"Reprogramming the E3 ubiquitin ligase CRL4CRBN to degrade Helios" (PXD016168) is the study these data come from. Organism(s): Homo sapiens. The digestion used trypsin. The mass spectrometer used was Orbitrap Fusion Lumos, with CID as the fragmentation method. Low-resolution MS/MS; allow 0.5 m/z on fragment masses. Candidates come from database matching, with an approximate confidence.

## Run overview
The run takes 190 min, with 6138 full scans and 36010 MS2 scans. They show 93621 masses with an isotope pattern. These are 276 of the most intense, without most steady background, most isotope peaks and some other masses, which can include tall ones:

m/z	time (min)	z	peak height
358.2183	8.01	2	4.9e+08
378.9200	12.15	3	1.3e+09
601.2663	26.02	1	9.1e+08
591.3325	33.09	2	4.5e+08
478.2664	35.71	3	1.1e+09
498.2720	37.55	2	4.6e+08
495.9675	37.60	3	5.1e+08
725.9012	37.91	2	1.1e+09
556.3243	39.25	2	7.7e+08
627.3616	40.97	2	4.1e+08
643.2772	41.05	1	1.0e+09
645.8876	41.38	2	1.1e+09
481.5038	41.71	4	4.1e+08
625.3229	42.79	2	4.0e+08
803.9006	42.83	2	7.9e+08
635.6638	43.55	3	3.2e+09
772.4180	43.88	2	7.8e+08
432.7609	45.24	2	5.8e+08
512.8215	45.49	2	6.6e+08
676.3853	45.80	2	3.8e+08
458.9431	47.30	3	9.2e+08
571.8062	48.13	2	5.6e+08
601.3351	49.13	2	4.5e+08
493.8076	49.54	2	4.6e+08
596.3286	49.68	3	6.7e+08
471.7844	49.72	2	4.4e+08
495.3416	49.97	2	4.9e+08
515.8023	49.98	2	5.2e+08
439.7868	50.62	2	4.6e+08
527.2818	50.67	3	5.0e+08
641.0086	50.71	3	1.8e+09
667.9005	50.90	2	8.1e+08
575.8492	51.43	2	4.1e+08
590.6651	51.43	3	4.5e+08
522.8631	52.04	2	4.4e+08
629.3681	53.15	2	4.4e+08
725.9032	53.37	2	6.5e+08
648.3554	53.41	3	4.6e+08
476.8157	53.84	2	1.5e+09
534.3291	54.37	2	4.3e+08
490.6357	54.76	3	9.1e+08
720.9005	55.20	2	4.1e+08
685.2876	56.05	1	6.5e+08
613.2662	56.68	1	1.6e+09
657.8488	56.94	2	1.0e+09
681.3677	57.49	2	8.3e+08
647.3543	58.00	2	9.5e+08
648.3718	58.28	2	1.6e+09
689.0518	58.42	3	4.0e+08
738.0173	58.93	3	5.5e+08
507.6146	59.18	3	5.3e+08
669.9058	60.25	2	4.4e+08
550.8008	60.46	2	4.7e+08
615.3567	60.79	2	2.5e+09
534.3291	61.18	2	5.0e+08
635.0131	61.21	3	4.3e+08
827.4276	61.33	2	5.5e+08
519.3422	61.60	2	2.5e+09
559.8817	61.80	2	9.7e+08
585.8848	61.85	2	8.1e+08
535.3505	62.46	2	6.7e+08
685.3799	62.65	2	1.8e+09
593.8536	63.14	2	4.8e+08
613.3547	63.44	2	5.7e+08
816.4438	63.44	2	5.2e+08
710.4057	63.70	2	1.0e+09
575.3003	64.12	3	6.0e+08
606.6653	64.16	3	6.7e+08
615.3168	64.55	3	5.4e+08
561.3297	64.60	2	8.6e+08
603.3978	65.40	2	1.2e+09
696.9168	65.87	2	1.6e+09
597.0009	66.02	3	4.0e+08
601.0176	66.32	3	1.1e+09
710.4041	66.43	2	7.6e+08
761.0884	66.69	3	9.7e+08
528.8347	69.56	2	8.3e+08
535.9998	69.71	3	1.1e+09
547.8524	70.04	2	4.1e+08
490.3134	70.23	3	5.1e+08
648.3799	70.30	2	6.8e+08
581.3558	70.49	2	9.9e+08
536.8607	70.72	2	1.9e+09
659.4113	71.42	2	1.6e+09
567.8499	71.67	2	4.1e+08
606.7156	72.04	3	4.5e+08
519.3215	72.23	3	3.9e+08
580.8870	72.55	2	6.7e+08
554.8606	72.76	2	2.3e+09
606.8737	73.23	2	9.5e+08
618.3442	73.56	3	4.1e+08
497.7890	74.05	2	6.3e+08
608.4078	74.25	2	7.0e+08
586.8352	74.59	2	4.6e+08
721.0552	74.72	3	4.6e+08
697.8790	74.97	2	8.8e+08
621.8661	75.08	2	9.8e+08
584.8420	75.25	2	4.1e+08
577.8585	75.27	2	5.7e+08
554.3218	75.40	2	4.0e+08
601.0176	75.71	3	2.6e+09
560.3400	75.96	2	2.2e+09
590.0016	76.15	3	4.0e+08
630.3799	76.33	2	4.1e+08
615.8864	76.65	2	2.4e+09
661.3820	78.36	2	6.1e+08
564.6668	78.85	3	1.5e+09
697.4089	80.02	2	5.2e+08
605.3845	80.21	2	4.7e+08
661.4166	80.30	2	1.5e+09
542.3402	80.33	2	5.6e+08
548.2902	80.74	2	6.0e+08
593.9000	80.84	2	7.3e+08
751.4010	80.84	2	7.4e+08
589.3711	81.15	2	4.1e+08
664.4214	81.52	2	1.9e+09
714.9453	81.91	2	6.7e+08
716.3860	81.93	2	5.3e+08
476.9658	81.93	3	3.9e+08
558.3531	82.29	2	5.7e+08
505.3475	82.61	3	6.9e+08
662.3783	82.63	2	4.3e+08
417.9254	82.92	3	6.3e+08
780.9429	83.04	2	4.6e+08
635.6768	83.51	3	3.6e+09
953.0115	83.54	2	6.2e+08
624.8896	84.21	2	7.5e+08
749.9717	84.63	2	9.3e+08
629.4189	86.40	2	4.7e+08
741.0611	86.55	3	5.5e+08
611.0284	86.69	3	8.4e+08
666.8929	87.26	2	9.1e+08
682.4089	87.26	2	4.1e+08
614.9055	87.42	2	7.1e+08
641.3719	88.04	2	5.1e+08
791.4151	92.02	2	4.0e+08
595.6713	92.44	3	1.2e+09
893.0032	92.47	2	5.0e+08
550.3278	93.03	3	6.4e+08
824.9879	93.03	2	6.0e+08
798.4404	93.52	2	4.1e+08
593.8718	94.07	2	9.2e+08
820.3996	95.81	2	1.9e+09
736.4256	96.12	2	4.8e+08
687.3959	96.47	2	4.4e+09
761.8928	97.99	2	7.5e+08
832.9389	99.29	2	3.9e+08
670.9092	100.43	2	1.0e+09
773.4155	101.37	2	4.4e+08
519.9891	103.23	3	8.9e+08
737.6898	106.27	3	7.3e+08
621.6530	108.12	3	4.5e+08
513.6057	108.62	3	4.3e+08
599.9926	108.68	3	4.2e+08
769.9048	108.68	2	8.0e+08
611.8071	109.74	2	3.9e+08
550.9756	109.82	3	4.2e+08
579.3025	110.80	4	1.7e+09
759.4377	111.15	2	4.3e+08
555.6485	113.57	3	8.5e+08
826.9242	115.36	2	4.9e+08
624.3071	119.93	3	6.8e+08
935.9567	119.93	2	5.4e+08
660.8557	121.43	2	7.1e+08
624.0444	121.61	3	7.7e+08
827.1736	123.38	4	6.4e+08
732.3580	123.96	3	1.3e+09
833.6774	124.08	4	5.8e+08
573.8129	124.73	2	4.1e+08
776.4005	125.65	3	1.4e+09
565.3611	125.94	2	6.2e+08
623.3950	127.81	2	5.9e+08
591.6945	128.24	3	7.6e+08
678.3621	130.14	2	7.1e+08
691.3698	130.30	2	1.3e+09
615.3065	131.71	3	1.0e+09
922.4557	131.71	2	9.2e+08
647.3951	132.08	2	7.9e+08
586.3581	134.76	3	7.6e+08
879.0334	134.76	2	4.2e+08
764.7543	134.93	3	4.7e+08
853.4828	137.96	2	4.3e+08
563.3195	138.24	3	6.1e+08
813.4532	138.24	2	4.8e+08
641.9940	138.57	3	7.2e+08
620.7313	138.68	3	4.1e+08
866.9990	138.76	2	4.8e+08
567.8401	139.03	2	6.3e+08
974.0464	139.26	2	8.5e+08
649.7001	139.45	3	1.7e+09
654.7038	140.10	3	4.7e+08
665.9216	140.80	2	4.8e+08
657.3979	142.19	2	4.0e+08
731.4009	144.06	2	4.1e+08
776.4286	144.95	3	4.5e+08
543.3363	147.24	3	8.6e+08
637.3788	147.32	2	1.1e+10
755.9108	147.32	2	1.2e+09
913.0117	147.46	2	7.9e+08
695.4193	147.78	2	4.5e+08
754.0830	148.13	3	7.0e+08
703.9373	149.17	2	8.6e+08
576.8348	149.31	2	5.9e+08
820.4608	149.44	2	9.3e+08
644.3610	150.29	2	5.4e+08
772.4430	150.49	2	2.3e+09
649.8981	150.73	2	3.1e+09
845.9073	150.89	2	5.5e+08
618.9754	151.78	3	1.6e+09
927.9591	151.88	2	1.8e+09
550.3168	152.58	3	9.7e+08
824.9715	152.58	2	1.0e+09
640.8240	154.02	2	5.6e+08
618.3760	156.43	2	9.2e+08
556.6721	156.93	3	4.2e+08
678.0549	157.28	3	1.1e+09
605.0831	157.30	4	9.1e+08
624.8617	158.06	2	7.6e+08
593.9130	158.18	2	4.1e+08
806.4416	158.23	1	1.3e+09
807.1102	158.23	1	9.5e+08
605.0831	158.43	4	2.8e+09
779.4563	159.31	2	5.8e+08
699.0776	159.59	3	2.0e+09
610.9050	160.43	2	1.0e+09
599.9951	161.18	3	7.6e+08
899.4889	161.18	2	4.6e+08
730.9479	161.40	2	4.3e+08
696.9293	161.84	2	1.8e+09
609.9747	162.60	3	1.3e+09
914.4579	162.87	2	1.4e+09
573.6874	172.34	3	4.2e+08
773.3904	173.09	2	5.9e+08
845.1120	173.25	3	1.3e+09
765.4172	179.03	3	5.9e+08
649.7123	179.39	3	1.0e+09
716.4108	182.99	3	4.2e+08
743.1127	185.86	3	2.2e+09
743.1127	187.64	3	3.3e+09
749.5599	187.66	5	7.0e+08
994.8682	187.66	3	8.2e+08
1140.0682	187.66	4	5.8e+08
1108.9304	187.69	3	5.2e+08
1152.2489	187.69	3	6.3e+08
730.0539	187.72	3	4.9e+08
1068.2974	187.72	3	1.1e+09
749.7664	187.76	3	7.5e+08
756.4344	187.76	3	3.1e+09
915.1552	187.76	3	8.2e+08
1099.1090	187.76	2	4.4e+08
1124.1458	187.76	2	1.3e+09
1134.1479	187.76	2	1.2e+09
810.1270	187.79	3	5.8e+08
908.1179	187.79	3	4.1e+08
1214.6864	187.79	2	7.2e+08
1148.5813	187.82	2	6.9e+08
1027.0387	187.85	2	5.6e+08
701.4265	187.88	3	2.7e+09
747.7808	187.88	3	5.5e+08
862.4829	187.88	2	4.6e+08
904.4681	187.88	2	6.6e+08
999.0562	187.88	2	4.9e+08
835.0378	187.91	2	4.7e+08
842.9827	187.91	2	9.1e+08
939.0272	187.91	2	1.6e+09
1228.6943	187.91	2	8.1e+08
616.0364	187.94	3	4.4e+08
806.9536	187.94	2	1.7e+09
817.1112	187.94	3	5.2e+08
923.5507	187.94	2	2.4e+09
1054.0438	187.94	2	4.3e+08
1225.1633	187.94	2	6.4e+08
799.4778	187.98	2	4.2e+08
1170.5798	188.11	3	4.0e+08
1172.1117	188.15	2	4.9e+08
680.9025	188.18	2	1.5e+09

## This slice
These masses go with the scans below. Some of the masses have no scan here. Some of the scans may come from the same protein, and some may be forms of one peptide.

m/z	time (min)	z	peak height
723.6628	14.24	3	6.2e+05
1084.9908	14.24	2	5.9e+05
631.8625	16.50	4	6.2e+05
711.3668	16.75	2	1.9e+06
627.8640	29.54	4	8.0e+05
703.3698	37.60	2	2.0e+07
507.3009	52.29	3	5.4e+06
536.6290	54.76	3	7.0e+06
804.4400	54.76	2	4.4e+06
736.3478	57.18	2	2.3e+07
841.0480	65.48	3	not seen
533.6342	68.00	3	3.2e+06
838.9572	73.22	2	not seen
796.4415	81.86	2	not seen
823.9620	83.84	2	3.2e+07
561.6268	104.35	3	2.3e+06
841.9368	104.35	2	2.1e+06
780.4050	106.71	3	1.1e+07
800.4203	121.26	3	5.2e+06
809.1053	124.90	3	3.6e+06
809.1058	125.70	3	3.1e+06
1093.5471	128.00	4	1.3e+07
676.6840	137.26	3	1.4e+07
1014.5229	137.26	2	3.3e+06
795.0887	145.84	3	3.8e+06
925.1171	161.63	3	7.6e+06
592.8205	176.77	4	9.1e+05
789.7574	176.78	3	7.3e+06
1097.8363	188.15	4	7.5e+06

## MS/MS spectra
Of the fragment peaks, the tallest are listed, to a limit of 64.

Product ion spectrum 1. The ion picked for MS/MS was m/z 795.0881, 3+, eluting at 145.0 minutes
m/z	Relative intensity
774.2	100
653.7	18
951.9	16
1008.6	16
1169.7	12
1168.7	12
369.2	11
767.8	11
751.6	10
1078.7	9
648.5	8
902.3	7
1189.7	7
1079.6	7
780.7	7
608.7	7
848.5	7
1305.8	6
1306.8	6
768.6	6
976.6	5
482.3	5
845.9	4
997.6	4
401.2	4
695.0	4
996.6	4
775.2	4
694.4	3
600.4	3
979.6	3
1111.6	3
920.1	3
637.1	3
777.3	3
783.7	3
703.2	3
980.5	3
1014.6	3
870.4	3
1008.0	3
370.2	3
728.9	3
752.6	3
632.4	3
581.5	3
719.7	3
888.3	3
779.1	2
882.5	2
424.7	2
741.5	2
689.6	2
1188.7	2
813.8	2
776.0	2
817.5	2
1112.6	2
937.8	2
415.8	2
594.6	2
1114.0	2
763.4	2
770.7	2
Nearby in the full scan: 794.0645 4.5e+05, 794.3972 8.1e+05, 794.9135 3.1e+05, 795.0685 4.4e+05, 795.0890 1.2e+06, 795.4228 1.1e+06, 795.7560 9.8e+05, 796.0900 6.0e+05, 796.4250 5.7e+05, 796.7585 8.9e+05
Peptide: [+229.1629]-TIGVM[+15.9949]TMVHGDNMGLVLPPR (0.98)
Assigned peaks:
m/z 653.7: y12^2
m/z 951.9: b16^2
m/z 1168.7: y11
m/z 369.2: y3
m/z 751.6: y7 or b12^2
m/z 1078.7: b8
m/z 1079.6: b8 13C
m/z 848.5: b6
m/z 1305.8: y12
m/z 1306.8: y12 13C
m/z 768.6: y14^2
m/z 482.3: y4
m/z 996.6: y9
m/z 600.4: b4
m/z 1111.6: y10
m/z 370.2: y3 13C
m/z 581.5: y5
m/z 882.5: y8
m/z 1112.6: y10 13C

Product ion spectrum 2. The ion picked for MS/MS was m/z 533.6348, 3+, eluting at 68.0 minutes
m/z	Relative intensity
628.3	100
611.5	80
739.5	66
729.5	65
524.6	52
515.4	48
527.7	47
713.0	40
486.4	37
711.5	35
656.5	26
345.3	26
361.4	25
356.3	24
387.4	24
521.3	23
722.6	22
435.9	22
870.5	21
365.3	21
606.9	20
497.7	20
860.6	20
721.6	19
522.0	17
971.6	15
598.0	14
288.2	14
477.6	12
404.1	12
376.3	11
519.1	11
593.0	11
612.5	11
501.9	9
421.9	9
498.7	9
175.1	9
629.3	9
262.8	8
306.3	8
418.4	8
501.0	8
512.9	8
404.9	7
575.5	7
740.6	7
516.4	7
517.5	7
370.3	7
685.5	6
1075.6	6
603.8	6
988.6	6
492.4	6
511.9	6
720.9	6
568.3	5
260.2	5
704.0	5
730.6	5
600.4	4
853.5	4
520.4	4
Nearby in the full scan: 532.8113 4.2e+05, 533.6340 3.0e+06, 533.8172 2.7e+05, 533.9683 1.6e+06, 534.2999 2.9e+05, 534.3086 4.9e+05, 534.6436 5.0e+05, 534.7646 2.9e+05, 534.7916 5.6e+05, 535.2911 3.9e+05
Peptide: [+229.1629]-N[+0.9840]GLITMQSHVIR (0.98)
Assigned peaks:
m/z 628.3: y11^2
m/z 611.5: y5
m/z 739.5: y6
m/z 729.5: b5
m/z 515.4: b3
m/z 527.7: p-H2O^3
m/z 713.0: b11^2
m/z 486.4: y8^2
m/z 711.5: b5-H2O
m/z 656.5: b10^2
m/z 345.3: b1
m/z 361.4: y6-H2O^2
m/z 387.4: y3
m/z 435.9: y7^2
m/z 870.5: y7
m/z 365.3: b5^2
m/z 606.9: b9^2
m/z 860.6: b6
m/z 971.6: y8
m/z 598.0: b9-H2O^2
m/z 288.2: y2
m/z 612.5: y5 13C
m/z 421.9: b6-H2O^2
m/z 175.1: y1
m/z 262.8: y4^2
m/z 306.3: y5^2
m/z 740.6: y6 13C
m/z 516.4: b3 13C
m/z 1075.6: b8
m/z 988.6: b7
m/z 704.0: b11-H2O^2
m/z 730.6: b5 13C
m/z 853.5: y7-NH3

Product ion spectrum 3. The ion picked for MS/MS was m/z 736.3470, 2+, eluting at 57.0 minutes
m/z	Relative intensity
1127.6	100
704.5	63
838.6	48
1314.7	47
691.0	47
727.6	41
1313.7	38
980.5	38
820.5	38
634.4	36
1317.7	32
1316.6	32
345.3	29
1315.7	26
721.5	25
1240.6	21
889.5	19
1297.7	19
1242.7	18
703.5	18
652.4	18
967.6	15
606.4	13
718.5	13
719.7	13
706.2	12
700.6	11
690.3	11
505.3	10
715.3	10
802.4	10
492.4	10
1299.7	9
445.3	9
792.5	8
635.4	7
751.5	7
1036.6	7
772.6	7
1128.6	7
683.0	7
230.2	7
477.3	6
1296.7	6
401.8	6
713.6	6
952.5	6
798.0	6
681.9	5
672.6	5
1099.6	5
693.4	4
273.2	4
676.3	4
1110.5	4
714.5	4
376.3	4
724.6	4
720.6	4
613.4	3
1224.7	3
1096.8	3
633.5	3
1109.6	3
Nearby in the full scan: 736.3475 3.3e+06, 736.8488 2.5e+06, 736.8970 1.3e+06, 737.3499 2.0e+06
Peptide: [+229.1629]-DC[+57.0215]ESVC[+57.0215]FIGR (0.99)
Assigned peaks:
m/z 1127.6: y9
m/z 838.6: y7
m/z 727.6: p-H2O^2
m/z 980.5: b6
m/z 820.5: b5
m/z 634.4: b3
m/z 345.3: b1 or y3
m/z 721.5: b4
m/z 1240.6: b8
m/z 1297.7: b9
m/z 703.5: b4-H2O
m/z 652.4: y5
m/z 967.6: y8
m/z 606.4: a3
m/z 505.3: b2
m/z 802.4: b5-H2O
m/z 492.4: y4
m/z 792.5: a5
m/z 751.5: y6
m/z 1128.6: y9 13C
m/z 477.3: a2
m/z 952.5: a6
m/z 1099.6: a7
m/z 693.4: a4
m/z 376.3: y6^2

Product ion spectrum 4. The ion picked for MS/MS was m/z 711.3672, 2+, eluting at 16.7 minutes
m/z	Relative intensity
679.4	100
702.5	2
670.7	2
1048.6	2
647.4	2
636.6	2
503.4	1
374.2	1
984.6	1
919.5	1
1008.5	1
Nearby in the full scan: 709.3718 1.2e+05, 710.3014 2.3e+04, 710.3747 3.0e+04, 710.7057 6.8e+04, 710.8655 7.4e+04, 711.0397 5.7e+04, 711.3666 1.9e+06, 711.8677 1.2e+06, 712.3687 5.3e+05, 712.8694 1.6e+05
Peptide: [+229.1629]-ALTQM[+15.9949]EEAQR (0.90)
Assigned peaks:
m/z 702.5: p-H2O^2
m/z 1048.6: b7
m/z 503.4: y4
m/z 919.5: b6

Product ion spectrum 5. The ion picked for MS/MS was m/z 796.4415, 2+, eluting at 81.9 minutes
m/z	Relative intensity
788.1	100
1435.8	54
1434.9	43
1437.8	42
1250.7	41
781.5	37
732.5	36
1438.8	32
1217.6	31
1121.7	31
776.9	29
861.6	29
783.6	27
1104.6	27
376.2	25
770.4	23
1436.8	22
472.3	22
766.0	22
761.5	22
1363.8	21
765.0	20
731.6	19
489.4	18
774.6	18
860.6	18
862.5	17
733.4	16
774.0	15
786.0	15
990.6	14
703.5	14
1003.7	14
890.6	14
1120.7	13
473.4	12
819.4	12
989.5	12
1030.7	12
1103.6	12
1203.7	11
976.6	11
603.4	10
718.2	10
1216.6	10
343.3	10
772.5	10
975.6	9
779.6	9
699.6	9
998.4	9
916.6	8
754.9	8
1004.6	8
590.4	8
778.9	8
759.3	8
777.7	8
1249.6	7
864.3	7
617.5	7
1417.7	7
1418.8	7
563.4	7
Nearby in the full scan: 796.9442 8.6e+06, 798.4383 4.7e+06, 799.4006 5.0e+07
Peptide: [+229.1629]-LEMEENQLK[+229.1629] (0.99)
Assigned peaks:
m/z 732.5: b4
m/z 861.6: b5
m/z 376.2: y1
m/z 472.3: b2
m/z 731.6: y4
m/z 489.4: y2
m/z 860.6: y5
m/z 862.5: b5 13C
m/z 733.4: b4 13C
m/z 1120.7: y7
m/z 989.5: y6
m/z 1103.6: b7
m/z 603.4: b3
m/z 1216.6: b8
m/z 343.3: b1
m/z 975.6: b6
m/z 1249.6: y8
m/z 617.5: y3

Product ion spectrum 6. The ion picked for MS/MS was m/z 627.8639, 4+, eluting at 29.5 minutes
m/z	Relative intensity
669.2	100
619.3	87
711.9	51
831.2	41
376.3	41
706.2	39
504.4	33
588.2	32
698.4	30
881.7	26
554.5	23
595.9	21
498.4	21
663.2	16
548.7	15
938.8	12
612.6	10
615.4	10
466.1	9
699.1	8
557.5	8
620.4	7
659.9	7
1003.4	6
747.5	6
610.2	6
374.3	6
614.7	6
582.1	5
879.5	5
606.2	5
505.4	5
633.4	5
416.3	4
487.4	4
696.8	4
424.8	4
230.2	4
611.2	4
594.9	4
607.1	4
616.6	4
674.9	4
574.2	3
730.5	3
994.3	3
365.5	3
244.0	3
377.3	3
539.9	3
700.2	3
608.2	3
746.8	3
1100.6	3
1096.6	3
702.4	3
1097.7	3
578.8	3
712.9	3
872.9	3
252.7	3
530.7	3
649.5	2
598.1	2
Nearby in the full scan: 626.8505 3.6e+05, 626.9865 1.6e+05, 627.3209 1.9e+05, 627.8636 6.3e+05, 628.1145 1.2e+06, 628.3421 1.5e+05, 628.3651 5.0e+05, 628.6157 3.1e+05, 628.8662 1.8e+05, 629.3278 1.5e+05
Peptide: [+229.1629]-RK[+229.1629]PPAMGQAPPATNEQK[+229.1629] (0.99)
Assigned peaks:
m/z 669.2: b15^3
m/z 711.9: b16^3
m/z 831.2: b12^2
m/z 376.3: y1
m/z 504.4: y2
m/z 588.2: b13^3
m/z 698.4: b9^2
m/z 881.7: b13^2
m/z 554.5: b12^3
m/z 498.4: b10^3
m/z 663.2: b8^2
m/z 938.8: b14^2
m/z 615.4: y3-H2O
m/z 466.1: b9^3
m/z 557.5: y8^2
m/z 1003.4: b15^2
m/z 747.5: y4
m/z 505.4: y2 13C
m/z 633.4: y3
m/z 487.4: y2-NH3
m/z 616.6: y3-H2O 13C
m/z 730.5: y4-NH3
m/z 377.3: y1 13C

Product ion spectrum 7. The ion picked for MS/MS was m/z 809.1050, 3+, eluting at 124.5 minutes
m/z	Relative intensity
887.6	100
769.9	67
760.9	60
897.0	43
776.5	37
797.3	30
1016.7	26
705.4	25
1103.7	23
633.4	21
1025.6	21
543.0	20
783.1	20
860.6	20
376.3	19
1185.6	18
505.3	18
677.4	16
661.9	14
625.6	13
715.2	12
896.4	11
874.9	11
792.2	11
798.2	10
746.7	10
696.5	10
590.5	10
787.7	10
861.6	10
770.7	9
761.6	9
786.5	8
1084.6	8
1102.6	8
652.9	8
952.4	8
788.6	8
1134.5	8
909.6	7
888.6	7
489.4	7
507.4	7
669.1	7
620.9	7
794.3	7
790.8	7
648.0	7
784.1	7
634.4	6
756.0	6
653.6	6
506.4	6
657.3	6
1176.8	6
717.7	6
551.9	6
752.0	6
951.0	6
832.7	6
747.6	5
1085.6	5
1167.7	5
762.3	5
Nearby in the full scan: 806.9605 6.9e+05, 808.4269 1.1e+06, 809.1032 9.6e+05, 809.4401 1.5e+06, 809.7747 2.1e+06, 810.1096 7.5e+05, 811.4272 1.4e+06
Peptide: [+229.1629]-LETNYSFTHSEPLSTIK[+229.1629] (0.99)
Assigned peaks:
m/z 887.6: y6
m/z 769.9: b11^2
m/z 760.9: b11-H2O^2
m/z 1016.7: y7
m/z 705.4: b10^2
m/z 1103.7: y8
m/z 1025.6: b16^2
m/z 376.3: y1
m/z 1185.6: b8
m/z 677.4: y4
m/z 661.9: b9^2
m/z 874.9: b13^2
m/z 696.5: b10-H2O^2
m/z 590.5: y3
m/z 1084.6: b7
m/z 652.9: b9-H2O^2
m/z 888.6: y6 13C
m/z 489.4: y2
m/z 620.9: y9^2
m/z 1085.6: b7 13C
m/z 1167.7: b8-H2O

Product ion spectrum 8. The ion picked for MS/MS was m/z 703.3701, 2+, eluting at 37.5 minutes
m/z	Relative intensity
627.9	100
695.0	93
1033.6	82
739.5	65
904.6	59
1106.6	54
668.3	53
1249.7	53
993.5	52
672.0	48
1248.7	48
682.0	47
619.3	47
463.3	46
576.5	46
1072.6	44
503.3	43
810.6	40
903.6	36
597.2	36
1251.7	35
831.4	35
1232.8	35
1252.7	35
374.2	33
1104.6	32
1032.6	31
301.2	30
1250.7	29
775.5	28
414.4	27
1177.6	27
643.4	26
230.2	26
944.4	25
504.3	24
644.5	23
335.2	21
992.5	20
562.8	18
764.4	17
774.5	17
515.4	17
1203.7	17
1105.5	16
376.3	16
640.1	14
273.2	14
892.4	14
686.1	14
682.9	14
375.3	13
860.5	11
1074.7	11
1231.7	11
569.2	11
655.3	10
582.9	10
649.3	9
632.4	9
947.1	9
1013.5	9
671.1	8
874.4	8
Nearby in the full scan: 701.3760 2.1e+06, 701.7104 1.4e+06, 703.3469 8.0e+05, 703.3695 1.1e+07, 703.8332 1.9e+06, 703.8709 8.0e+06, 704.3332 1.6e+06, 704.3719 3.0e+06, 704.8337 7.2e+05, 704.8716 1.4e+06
Against scan 4, the neutral mass is about 15.99 Da lighter. Recurring here: scan 4's y4. Moved by the same mass: scan 4's b6 to 903.6, b7 to 1032.6.
Peptide: [+229.1629]-ALTQMEEAQR (0.99)
Assigned peaks:
m/z 503.3: y4
m/z 903.6: b6
m/z 374.2: y3
m/z 1032.6: b7
m/z 301.2: b1
m/z 414.4: b2
m/z 643.4: b4
m/z 992.5: y8
m/z 774.5: b5
m/z 515.4: b3
m/z 1203.7: a9
m/z 273.2: a1
m/z 1231.7: b9
m/z 632.4: y5
m/z 874.4: y7-NH3

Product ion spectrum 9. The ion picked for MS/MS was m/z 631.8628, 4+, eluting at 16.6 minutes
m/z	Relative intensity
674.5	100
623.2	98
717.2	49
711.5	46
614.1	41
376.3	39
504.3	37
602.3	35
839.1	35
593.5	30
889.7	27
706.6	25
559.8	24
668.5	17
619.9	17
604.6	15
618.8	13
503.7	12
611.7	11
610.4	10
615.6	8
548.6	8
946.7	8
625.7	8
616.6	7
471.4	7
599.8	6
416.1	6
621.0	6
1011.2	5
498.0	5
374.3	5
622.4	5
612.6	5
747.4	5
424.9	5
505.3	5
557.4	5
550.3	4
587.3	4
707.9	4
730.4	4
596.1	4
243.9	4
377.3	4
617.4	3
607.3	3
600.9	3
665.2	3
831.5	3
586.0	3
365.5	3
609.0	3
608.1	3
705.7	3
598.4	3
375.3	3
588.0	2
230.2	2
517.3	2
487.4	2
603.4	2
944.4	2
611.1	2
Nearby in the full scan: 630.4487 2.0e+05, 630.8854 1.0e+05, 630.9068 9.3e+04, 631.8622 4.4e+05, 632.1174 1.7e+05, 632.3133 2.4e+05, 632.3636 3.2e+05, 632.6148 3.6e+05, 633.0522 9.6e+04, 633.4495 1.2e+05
Compared with scan 6, the neutral mass is about 16.00 Da heavier. Recurring here: scan 6's y1, y2, y4 and y8^2. Moved by the same mass, divided by the ion's charge: that scan's b9^2 to 706.6, b10^3 to 503.7, b12^2 to 839.1, b12^3 to 559.8, b13^2 to 889.7.
Peptide: [+229.1629]-RK[+229.1629]PPAM[+15.9949]GQAPPATNEQK[+229.1629] (0.99)
Assigned peaks:
m/z 674.5: b15^3
m/z 717.2: b16^3
m/z 376.3: y1
m/z 504.3: y2
m/z 839.1: b12^2
m/z 889.7: b13^2
m/z 706.6: b9^2
m/z 559.8: b12^3
m/z 668.5: b15-H2O^3
m/z 503.7: b10^3
m/z 548.6: y8-H2O^2
m/z 946.7: b14^2
m/z 1011.2: b15^2
m/z 747.4: y4
m/z 505.3: y2 13C
m/z 557.4: y8^2
m/z 730.4: y4-NH3
m/z 377.3: y1 13C

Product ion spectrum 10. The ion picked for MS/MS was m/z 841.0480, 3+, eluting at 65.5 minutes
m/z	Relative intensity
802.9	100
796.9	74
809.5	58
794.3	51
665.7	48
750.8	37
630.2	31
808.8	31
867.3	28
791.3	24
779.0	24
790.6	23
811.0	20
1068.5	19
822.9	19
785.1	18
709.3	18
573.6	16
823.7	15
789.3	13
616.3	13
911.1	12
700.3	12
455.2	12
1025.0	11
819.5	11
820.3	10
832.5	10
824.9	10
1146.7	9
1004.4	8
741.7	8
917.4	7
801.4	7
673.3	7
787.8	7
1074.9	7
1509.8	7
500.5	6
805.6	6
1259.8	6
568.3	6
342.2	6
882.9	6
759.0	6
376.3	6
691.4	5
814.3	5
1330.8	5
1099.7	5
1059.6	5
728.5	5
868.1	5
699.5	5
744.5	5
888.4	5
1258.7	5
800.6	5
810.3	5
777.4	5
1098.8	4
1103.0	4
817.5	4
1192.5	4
Peptide: [+229.1629]-SVSTSSPAGAAIASTSGASNNSSS[+79.9663]N (0.35); alternatively [+229.1629]-SVSTSSPAGAAIASTSGASNNSS[+79.9663]SN (0.35); alternatively [+229.1629]-SVSTSSPAGAAIASTSGASNNS[+79.9663]SSN (0.15); alternatively none of these (0.15)
Assigned peaks, assuming the first:
m/z 802.9: b16^2
m/z 794.3: b16-H2O^2
m/z 665.7: b13^2
m/z 630.2: b12^2
m/z 808.8: p-H3PO4^3
m/z 867.3: b18^2
m/z 1068.5: b22^2
m/z 822.9: b17-H2O^2 or b17-NH3^2
m/z 709.3: b14^2
m/z 573.6: b11^2
m/z 789.3: y7
m/z 819.5: y9-H3PO4
m/z 1004.4: y10
m/z 917.4: y9
m/z 376.3: y4-H3PO4
m/z 1258.7: b12
m/z 1192.5: y12

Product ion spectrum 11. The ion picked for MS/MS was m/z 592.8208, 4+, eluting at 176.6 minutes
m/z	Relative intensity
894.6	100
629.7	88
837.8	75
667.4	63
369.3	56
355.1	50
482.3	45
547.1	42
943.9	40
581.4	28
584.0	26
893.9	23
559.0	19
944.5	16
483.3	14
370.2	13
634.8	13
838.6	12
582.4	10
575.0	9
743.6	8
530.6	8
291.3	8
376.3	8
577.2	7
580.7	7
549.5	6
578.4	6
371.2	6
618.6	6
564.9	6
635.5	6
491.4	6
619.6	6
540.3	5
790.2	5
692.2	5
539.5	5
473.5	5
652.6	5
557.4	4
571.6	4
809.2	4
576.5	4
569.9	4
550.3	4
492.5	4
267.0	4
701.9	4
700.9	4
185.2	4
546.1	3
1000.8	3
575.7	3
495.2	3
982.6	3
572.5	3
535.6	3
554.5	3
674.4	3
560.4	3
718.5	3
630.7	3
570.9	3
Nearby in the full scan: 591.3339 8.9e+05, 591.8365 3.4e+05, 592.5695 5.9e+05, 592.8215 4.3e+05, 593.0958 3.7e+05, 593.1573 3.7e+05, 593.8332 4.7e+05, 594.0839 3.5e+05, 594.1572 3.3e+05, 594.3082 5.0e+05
Peptide: none found

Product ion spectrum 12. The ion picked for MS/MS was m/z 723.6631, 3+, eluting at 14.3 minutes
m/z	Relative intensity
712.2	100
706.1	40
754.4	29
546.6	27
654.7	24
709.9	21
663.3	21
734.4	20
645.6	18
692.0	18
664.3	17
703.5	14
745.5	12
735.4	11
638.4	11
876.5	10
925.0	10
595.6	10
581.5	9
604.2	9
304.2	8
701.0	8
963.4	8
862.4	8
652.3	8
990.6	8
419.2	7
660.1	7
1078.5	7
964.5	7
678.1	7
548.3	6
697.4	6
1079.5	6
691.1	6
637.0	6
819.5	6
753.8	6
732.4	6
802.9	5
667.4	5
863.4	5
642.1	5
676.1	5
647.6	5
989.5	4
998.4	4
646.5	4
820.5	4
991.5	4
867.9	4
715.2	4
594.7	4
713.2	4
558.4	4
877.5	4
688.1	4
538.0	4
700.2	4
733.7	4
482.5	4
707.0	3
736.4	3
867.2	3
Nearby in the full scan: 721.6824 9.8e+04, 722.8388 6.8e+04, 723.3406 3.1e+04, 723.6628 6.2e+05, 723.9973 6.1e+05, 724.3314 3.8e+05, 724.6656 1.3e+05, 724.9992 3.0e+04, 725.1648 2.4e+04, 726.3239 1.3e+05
Peptide: [+229.1629]-QLSSSSGNTDTQADEDER (0.99)
Assigned peaks:
m/z 546.6: b9^2
m/z 654.7: b11^2
m/z 663.3: y5
m/z 734.4: y6
m/z 735.4: y6 13C
m/z 638.4: y11-H2O^2
m/z 876.5: b7
m/z 604.2: b10^2
m/z 304.2: y2
m/z 963.4: y8
m/z 862.4: y7
m/z 990.6: b8
m/z 419.2: y3
m/z 1078.5: y9
m/z 548.3: y4
m/z 819.5: b6
m/z 732.4: b5
m/z 863.4: y7 13C
m/z 991.5: b8 13C
m/z 558.4: b3
m/z 877.5: b7 13C

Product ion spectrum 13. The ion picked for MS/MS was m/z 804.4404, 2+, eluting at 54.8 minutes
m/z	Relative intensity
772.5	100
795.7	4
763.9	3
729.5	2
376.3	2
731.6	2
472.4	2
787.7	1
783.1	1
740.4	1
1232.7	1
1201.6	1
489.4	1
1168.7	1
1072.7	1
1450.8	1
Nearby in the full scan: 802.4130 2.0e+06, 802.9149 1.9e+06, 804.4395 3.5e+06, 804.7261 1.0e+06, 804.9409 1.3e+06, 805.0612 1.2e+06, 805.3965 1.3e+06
Against scan 5, this peptide measures about 16.00 Da heavier. Recurring here: scan 5's y1 and y2. Shifted by that mass: that scan's b8 to 1232.7.
Peptide: [+229.1629]-LEM[+15.9949]EENQLK[+229.1629] (0.90)
Assigned peaks:
m/z 795.7: p-H2O^2
m/z 376.3: y1
m/z 1232.7: b8
m/z 489.4: y2

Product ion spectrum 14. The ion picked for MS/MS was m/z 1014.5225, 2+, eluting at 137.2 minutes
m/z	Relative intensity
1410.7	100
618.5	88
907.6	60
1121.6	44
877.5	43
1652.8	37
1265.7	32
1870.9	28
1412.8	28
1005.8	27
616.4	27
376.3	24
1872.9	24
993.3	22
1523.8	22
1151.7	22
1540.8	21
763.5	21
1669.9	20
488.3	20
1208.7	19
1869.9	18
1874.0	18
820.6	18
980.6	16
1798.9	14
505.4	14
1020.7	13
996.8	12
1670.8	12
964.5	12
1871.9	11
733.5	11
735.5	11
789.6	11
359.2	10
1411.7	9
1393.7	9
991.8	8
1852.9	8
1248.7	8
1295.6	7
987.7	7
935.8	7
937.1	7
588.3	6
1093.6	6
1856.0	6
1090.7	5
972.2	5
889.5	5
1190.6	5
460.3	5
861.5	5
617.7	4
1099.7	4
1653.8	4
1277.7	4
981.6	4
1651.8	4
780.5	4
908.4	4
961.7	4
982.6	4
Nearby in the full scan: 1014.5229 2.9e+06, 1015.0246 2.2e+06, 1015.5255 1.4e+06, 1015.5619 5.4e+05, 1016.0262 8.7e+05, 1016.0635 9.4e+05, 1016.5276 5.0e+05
Peptide: [+229.1629]-EEQFNMLSSDLEK[+229.1629] (0.99)
Assigned peaks:
m/z 1410.7: b10
m/z 618.5: y3
m/z 907.6: y6
m/z 1121.6: b7
m/z 877.5: b5
m/z 1652.8: b12
m/z 1265.7: y9
m/z 1412.8: y10
m/z 1005.8: p-H2O^2
m/z 616.4: b3
m/z 376.3: y1
m/z 1523.8: b11
m/z 1151.7: y8
m/z 1540.8: y11
m/z 763.5: b4
m/z 1669.9: y12
m/z 488.3: b2
m/z 1208.7: b8
m/z 820.6: y5
m/z 980.6: a6
m/z 505.4: y2
m/z 1020.7: y7
m/z 1670.8: y12 13C
m/z 733.5: y4
m/z 735.5: a4
m/z 359.2: b1
m/z 1411.7: b10 13C
m/z 1393.7: b10-NH3
m/z 1248.7: y9-NH3
m/z 1295.6: b9
m/z 588.3: a3
m/z 1093.6: a7
m/z 889.5: y6-H2O
m/z 1190.6: b8-H2O
m/z 460.3: a2
m/z 1653.8: b12 13C
m/z 1277.7: b9-H2O
m/z 1651.8: y12-H2O
m/z 908.4: y6 13C

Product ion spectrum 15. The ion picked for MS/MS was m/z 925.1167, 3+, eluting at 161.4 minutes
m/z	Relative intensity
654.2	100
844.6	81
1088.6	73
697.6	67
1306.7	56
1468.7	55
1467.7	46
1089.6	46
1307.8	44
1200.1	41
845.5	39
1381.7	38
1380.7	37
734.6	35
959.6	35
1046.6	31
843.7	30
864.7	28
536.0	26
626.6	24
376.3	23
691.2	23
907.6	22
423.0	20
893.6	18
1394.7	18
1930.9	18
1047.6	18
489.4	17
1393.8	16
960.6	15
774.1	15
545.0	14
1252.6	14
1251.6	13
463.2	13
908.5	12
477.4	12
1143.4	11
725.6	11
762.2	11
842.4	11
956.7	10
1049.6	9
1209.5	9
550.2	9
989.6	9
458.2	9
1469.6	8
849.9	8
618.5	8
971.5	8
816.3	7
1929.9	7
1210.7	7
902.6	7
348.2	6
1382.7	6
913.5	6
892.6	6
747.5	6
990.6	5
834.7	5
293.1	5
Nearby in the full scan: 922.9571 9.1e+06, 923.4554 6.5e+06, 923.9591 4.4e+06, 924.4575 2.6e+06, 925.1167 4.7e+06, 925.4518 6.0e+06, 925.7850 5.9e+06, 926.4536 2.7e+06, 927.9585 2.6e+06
Peptide: [+229.1629]-PMPMDTSVYESPYSDPEELK[+229.1629] (0.99)
Assigned peaks:
m/z 654.2: y9^2
m/z 844.6: y5
m/z 1088.6: b8
m/z 697.6: y10^2
m/z 1306.7: y9
m/z 1467.7: b11
m/z 1089.6: b8 13C
m/z 1307.8: y9 13C
m/z 845.5: y5 13C
m/z 1381.7: b10 13C
m/z 1380.7: b10
m/z 734.6: b11^2
m/z 959.6: y6
m/z 1046.6: y7
m/z 843.7: y12^2
m/z 864.7: b13^2
m/z 626.6: b9^2
m/z 376.3: y1
m/z 691.2: b10^2
m/z 423.0: y5^2
m/z 1394.7: y10 13C
m/z 1047.6: y7 13C
m/z 489.4: y2
m/z 1393.8: y10
m/z 960.6: y6 13C
m/z 774.1: b12-H2O^2
m/z 545.0: b8^2
m/z 1251.6: b9
m/z 1143.4: b18^2
m/z 725.6: b11-H2O^2
m/z 762.2: y11^2
m/z 956.7: b15-H2O^2
m/z 1209.5: y8
m/z 989.6: b7
m/z 458.2: b2
m/z 618.5: y3
m/z 971.5: b7-H2O
m/z 1929.9: b15
m/z 1210.7: y8 13C
m/z 902.6: b6
m/z 747.5: y4
m/z 990.6: b7 13C
m/z 834.7: y12-H2O^2

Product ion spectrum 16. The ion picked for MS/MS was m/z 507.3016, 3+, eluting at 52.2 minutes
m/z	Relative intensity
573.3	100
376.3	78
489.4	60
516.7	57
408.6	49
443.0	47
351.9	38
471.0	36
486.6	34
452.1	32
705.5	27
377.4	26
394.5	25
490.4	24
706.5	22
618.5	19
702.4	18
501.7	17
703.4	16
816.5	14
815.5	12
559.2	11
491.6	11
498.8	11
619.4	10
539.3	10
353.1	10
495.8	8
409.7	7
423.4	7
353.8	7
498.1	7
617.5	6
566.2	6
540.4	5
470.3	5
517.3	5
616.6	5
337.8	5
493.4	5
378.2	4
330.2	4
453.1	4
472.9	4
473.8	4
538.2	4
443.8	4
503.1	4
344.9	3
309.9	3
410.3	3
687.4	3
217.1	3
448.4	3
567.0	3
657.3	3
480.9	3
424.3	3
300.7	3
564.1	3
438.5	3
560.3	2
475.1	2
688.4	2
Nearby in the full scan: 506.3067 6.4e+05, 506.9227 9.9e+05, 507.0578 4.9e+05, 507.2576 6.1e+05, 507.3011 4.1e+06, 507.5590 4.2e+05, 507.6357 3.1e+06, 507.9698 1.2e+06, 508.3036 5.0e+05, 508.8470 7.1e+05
Peptide: [+229.1629]-HTAYISELK[+229.1629] (0.99)
Assigned peaks:
m/z 573.3: b8^2
m/z 376.3: y1
m/z 489.4: y2
m/z 516.7: b7^2
m/z 408.6: b5^2
m/z 351.9: b4^2
m/z 452.1: b6^2
m/z 705.5: y4
m/z 377.4: y1 13C
m/z 490.4: y2 13C
m/z 618.5: y3
m/z 702.4: b4
m/z 501.7: p-H2O^3
m/z 815.5: b5
m/z 619.4: y3 13C
m/z 539.3: b3

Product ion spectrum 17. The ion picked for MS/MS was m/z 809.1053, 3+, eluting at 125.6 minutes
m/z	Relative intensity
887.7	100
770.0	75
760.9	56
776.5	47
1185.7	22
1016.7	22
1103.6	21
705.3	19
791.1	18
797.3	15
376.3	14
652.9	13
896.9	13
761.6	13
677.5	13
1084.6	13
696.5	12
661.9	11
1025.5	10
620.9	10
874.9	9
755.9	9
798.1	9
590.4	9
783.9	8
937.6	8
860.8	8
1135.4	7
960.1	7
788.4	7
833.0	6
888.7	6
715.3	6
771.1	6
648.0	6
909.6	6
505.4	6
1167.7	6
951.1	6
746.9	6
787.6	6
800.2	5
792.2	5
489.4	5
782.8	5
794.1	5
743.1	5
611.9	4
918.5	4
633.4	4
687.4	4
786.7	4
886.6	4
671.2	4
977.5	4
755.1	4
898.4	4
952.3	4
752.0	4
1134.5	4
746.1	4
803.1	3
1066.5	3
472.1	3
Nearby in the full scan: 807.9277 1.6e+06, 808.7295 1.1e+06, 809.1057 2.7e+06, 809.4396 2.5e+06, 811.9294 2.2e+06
The same precursor as scan 7. Recurring here: that scan's y1, y2, y3, y4, y6, y7, y8 and y9^2.
Peptide: [+229.1629]-LETNYSFTHSEPLSTIK[+229.1629] (0.99)
Assigned peaks:
m/z 887.7: y6
m/z 770.0: b11^2
m/z 760.9: b11-H2O^2
m/z 1185.7: b8
m/z 1016.7: y7
m/z 1103.6: y8
m/z 705.3: b10^2
m/z 376.3: y1
m/z 652.9: b9-H2O^2
m/z 677.5: y4
m/z 1084.6: b7
m/z 696.5: b10-H2O^2
m/z 661.9: b9^2
m/z 1025.5: b16^2
m/z 620.9: y9^2
m/z 874.9: b13^2
m/z 590.4: y3
m/z 937.6: b6
m/z 788.4: y12^2
m/z 888.7: y6 13C
m/z 1167.7: b8-H2O
m/z 489.4: y2
m/z 687.4: b4
m/z 977.5: y15^2
m/z 1066.5: b7-H2O

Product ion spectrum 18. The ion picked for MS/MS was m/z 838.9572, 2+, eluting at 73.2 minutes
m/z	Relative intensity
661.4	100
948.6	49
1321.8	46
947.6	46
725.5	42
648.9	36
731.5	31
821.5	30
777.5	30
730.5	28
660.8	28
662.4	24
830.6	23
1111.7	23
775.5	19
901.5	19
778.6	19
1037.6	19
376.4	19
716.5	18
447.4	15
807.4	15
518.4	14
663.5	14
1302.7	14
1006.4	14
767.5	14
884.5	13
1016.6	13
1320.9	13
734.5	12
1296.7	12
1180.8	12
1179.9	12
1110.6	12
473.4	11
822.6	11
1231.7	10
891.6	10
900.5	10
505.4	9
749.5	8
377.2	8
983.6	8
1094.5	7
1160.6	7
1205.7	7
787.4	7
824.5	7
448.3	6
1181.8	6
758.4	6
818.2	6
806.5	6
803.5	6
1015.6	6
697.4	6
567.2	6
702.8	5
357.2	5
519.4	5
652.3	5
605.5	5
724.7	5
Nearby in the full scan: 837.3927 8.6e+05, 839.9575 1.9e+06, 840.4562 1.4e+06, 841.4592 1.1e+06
Peptide: VEQPLYGLDGSAAK[+229.1629] (0.99)
Assigned peaks:
m/z 947.6: y8
m/z 777.5: y6
m/z 730.5: b6
m/z 662.4: y5
m/z 778.6: y6 13C
m/z 376.4: y1
m/z 447.4: y2
m/z 518.4: y3
m/z 1302.7: y11-H2O
m/z 1320.9: y11
m/z 1110.6: y9
m/z 900.5: b8
m/z 1205.7: y10-H2O
m/z 787.4: b7
m/z 1015.6: b9
m/z 357.2: b3
m/z 519.4: y3 13C
m/z 605.5: y4

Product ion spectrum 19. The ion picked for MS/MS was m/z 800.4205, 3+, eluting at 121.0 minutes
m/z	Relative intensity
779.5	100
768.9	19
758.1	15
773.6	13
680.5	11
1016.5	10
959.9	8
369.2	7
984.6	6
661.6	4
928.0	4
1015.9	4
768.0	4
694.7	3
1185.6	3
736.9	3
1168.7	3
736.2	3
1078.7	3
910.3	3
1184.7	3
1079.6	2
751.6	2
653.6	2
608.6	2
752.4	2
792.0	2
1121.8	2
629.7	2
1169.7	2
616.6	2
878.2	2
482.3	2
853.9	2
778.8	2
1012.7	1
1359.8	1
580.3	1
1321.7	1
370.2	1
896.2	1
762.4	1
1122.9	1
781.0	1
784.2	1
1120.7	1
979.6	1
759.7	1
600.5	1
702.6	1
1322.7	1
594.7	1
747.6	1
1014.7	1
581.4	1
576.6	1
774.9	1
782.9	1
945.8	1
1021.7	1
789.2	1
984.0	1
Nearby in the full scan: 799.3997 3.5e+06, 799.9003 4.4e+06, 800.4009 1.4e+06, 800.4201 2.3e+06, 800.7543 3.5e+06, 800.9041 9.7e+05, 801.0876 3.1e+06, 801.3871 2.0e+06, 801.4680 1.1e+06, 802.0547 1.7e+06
Relative to scan 1, this peptide measures about 16.00 Da heavier. Shared peaks include scan 1's b8 and y3. Shifted by that mass, divided by the ion's charge: that scan's y11 to 1184.7, y12 to 1321.7, y12^2 to 661.6.
Peptide: [+229.1629]-TIGVM[+15.9949]TMVHGDNM[+15.9949]GLVLPPR (0.60); alternatively [+229.1629]-TIGVMTM[+15.9949]VHGDNM[+15.9949]GLVLPPR (0.25)
Assigned peaks, assuming the first:
m/z 369.2: y3
m/z 661.6: y12^2
m/z 1015.9: b17^2
m/z 1078.7: b8
m/z 1184.7: y11
m/z 751.6: y7
m/z 1321.7: y12
m/z 370.2: y3 13C
m/z 1322.7: y12 13C

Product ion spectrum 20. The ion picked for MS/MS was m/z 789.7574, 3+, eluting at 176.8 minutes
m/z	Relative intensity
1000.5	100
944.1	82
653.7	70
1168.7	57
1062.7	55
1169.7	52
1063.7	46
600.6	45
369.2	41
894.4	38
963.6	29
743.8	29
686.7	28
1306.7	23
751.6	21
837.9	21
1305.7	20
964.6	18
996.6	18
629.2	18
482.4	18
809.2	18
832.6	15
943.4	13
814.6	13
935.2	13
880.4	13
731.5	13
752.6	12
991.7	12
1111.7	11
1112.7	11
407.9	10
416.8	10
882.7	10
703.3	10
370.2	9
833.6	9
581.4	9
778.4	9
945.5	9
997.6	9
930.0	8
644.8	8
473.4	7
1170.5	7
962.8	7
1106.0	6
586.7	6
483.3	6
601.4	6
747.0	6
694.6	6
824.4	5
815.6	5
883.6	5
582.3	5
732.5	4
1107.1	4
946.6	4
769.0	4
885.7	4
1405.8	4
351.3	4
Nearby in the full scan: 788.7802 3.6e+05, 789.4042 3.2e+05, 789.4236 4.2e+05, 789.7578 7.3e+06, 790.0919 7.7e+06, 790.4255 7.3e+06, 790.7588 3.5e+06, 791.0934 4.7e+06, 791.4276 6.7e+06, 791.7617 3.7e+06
Against scan 1, the neutral mass is about 15.99 Da lighter. Recurring here: scan 1's y4, y5, y8, y9, y10, y11, y12 and y12^2. Shifted by that mass, divided by the ion's charge: scan 1's b6 to 832.6, b8 to 1062.7, b16^2 to 943.4.
Peptide: [+229.1629]-TIGVMTMVHGDNMGLVLPPR (0.99)
Assigned peaks:
m/z 1000.5: b17^2
m/z 653.7: y12^2
m/z 1168.7: y11
m/z 1062.7: b8
m/z 1169.7: y11 13C
m/z 1063.7: b8 13C
m/z 600.6: b9^2 or b4
m/z 369.2: y3
m/z 894.4: b15^2
m/z 963.6: b7
m/z 743.8: b12^2
m/z 686.7: b11^2
m/z 751.6: y7
m/z 837.9: b14^2
m/z 1305.7: y12
m/z 964.6: b7 13C
m/z 996.6: y9
m/z 629.2: b10^2
m/z 482.4: y4
m/z 809.2: b13^2
m/z 832.6: b6
m/z 943.4: b16^2
m/z 731.5: b5
m/z 752.6: y7 13C
m/z 1111.7: y10
m/z 416.8: b6^2
m/z 882.7: y8
m/z 703.3: y13^2
m/z 370.2: y3 13C
m/z 833.6: b6 13C
m/z 581.4: y5
m/z 997.6: y9 13C
m/z 473.4: a3
m/z 962.8: y18^2
m/z 883.6: y8 13C
m/z 732.5: b5 13C
m/z 351.3: y3-H2O

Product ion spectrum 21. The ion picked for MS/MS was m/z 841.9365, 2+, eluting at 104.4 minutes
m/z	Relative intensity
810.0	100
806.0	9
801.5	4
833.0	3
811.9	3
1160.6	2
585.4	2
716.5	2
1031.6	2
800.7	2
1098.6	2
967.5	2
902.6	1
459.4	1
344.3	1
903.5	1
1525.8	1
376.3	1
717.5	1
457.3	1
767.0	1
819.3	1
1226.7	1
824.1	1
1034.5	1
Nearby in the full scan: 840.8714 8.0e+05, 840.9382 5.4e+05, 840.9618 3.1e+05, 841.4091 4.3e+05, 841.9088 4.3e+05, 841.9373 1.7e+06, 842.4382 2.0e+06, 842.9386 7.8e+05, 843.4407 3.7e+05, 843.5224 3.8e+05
Peptide: [+229.1629]-NLQMWEEM[+15.9949]K[+229.1629] (0.90)
Assigned peaks:
m/z 833.0: p-H2O^2
m/z 1160.6: b7
m/z 585.4: b3
m/z 716.5: b4
m/z 1031.6: b6
m/z 902.6: b5
m/z 344.3: b1
m/z 717.5: b4 13C
m/z 457.3: b2

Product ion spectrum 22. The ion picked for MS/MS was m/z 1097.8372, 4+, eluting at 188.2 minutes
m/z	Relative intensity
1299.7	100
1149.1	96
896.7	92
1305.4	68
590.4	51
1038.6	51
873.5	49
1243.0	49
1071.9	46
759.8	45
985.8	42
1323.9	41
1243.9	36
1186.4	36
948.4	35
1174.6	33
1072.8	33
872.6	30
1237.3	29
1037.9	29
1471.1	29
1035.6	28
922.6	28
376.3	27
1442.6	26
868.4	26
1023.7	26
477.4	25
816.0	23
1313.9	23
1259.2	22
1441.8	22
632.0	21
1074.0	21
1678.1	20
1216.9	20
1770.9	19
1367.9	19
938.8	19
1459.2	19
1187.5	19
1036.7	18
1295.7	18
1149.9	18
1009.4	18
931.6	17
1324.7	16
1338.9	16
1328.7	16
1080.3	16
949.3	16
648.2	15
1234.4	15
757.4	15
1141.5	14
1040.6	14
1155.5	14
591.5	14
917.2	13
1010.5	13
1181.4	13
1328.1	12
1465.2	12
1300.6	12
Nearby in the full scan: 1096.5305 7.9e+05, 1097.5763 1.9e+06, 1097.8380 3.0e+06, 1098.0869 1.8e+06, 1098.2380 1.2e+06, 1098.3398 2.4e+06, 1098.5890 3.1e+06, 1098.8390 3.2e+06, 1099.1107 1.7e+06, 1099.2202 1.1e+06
Peptide: [+229.1629]-FQPNMTLEAAQGLLVEAVTAGILGDLGSGGNVDAC[+57.0215]VITK[+229.1629] (0.90)
Assigned peaks:
m/z 896.7: y16^2
m/z 590.4: y3
m/z 1243.0: b22^2
m/z 1186.4: b21^2
m/z 948.4: b6
m/z 872.6: b14^2
m/z 1037.9: y19^2
m/z 1035.6: y7
m/z 376.3: y1
m/z 477.4: y2
m/z 816.0: b13^2
m/z 1441.8: b26^2
m/z 1770.9: b34^2
m/z 1036.7: y7 13C
m/z 949.3: b6 13C
m/z 591.5: y3 13C
m/z 1328.1: b24^2
m/z 1465.2: y28^2

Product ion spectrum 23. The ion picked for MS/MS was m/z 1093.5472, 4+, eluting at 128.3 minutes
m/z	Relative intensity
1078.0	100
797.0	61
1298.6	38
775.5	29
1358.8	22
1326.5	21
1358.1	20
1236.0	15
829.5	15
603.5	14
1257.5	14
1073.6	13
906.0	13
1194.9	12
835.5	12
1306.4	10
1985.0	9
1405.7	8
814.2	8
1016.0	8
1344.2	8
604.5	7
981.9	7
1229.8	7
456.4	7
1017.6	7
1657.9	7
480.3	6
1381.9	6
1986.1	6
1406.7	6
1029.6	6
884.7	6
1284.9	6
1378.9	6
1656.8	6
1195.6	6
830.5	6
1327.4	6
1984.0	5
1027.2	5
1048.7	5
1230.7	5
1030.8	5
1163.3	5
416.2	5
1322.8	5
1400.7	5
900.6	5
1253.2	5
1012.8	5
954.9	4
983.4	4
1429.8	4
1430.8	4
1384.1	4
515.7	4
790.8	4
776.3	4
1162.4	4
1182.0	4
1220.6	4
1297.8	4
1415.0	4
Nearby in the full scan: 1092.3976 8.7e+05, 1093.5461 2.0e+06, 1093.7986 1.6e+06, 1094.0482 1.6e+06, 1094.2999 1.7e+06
Peptide: [+229.1629]-LLFPEAEAEAENLPDDK[+229.1629]PQQPTRPQEQSTGDTM[+15.9949]GR isolated at M+1 (0.50); alternatively [+229.1629]-LLFPEAEAEAENLPDDK[+229.1629]PQQPTRPQ[+0.9840]EQSTGDTM[+15.9949]GR (0.10); alternatively [+229.1629]-LLFPEAEAEAENLPDDK[+229.1629]PQQPTRPQEQ[+0.9840]STGDTM[+15.9949]GR (0.10); alternatively [+229.1629]-LLFPEAEAEAENLPDDK[+229.1629]PQ[+0.9840]QPTRPQEQSTGDTM[+15.9949]GR (0.10); alternatively none of these (0.20)
Assigned peaks, assuming the first:
m/z 1358.1: y22^2
m/z 829.5: b5
m/z 603.5: b3
m/z 1229.8: b9
m/z 456.4: b2
m/z 1657.9: b13 13C
m/z 480.3: y4
m/z 1029.6: b7
m/z 1656.8: b13
m/z 830.5: b5 13C
m/z 1984.0: b16
m/z 1230.7: b9 13C
m/z 1322.8: y12
m/z 900.6: b6
m/z 1429.8: b11
m/z 1430.8: b11 13C

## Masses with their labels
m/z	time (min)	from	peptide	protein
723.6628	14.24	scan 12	[+229.1629]-QLSSSSGNTDTQADEDER	CLIP1
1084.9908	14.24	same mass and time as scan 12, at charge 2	[+229.1629]-QLSSSSGNTDTQADEDER	CLIP1
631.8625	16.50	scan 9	[+229.1629]-RK[+229.1629]PPAM[+15.9949]GQAPPATNEQK[+229.1629]	TLK2
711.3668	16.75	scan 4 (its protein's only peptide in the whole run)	[+229.1629]-ALTQM[+15.9949]EEAQR	ZWINT (rests on one peptide)
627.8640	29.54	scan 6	[+229.1629]-RK[+229.1629]PPAMGQAPPATNEQK[+229.1629]	TLK2
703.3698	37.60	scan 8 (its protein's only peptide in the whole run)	[+229.1629]-ALTQMEEAQR	ZWINT (rests on one peptide)
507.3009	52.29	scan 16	[+229.1629]-HTAYISELK[+229.1629]	JAKMIP1
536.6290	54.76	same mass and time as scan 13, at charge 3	[+229.1629]-LEM[+15.9949]EENQLK[+229.1629]	JAKMIP1
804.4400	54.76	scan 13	[+229.1629]-LEM[+15.9949]EENQLK[+229.1629]	JAKMIP1
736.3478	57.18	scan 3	[+229.1629]-DC[+57.0215]ESVC[+57.0215]FIGR	GTF3C1
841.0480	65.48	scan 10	[+229.1629]-SVSTSSPAGAAIASTSGASNNSSS[+79.9663]N (site uncertain)	TLK2
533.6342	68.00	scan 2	[+229.1629]-N[+0.9840]GLITMQSHVIR	GTF3C1
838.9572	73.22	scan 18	VEQPLYGLDGSAAK[+229.1629]	TLK2
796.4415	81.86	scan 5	[+229.1629]-LEMEENQLK[+229.1629]	JAKMIP1
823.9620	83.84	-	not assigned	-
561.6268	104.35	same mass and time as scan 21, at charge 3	[+229.1629]-NLQMWEEM[+15.9949]K[+229.1629]	EPRS1
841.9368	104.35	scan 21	[+229.1629]-NLQMWEEM[+15.9949]K[+229.1629]	EPRS1
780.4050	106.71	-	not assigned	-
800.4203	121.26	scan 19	[+229.1629]-TIGVM[+15.9949]TMVHGDNM[+15.9949]GLVLPPR (site uncertain)	EPRS1
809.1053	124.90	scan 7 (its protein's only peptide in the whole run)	[+229.1629]-LETNYSFTHSEPLSTIK[+229.1629]	CCDC14 (rests on one peptide)
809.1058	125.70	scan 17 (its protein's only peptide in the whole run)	[+229.1629]-LETNYSFTHSEPLSTIK[+229.1629]	CCDC14 (rests on one peptide)
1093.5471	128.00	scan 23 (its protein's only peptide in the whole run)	[+229.1629]-LLFPEAEAEAENLPDDK[+229.1629]PQQPTRPQEQSTGDTM[+15.9949]GR isolated at M+1 (uncertain)	ZWINT, if the peptide is right (rests on one peptide)
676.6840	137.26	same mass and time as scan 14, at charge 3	[+229.1629]-EEQFNMLSSDLEK[+229.1629]	CLIP1
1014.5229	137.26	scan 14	[+229.1629]-EEQFNMLSSDLEK[+229.1629]	CLIP1
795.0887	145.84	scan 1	[+229.1629]-TIGVM[+15.9949]TMVHGDNMGLVLPPR	EPRS1
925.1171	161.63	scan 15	[+229.1629]-PMPMDTSVYESPYSDPEELK[+229.1629]	ZAP70
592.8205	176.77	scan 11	not assigned	-
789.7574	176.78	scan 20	[+229.1629]-TIGVMTMVHGDNMGLVLPPR	EPRS1
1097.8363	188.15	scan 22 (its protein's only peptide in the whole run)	[+229.1629]-FQPNMTLEAAQGLLVEAVTAGILGDLGSGGNVDAC[+57.0215]VITK[+229.1629]	PSMB10 (rests on one peptide)

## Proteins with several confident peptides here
- Scans 1, 19, 20 and 21: 2 peptides of Bifunctional glutamate/proline--tRNA ligase (EPRS1, P07814). These scans cover residues 319-327 and 1279-1298 of its 1512 residues.
- Scans 2 and 3: 2 peptides of General transcription factor 3C polypeptide 1 (GTF3C1, Q12789). These scans cover residues 219-230 and 1976-1985 of its 2109 residues.
- Scans 5, 13 and 16: 2 peptides of Janus kinase and microtubule-interacting protein 1 (JAKMIP1, Q96N16). These scans cover residues 65-73 and 573-581 of its 626 residues.
- Scans 6, 9, 10 and 18: 3 peptides of Serine/threonine-protein kinase tousled-like 2 (TLK2, Q86UE8). These scans cover residues 124-137, 345-361 and 748-772 of its 772 residues.
- Scans 12 and 14: 2 peptides of CAP-Gly domain-containing linker protein 1 (CLIP1, P30622). These scans cover residues 885-897 and 1300-1317 of its 1438 residues.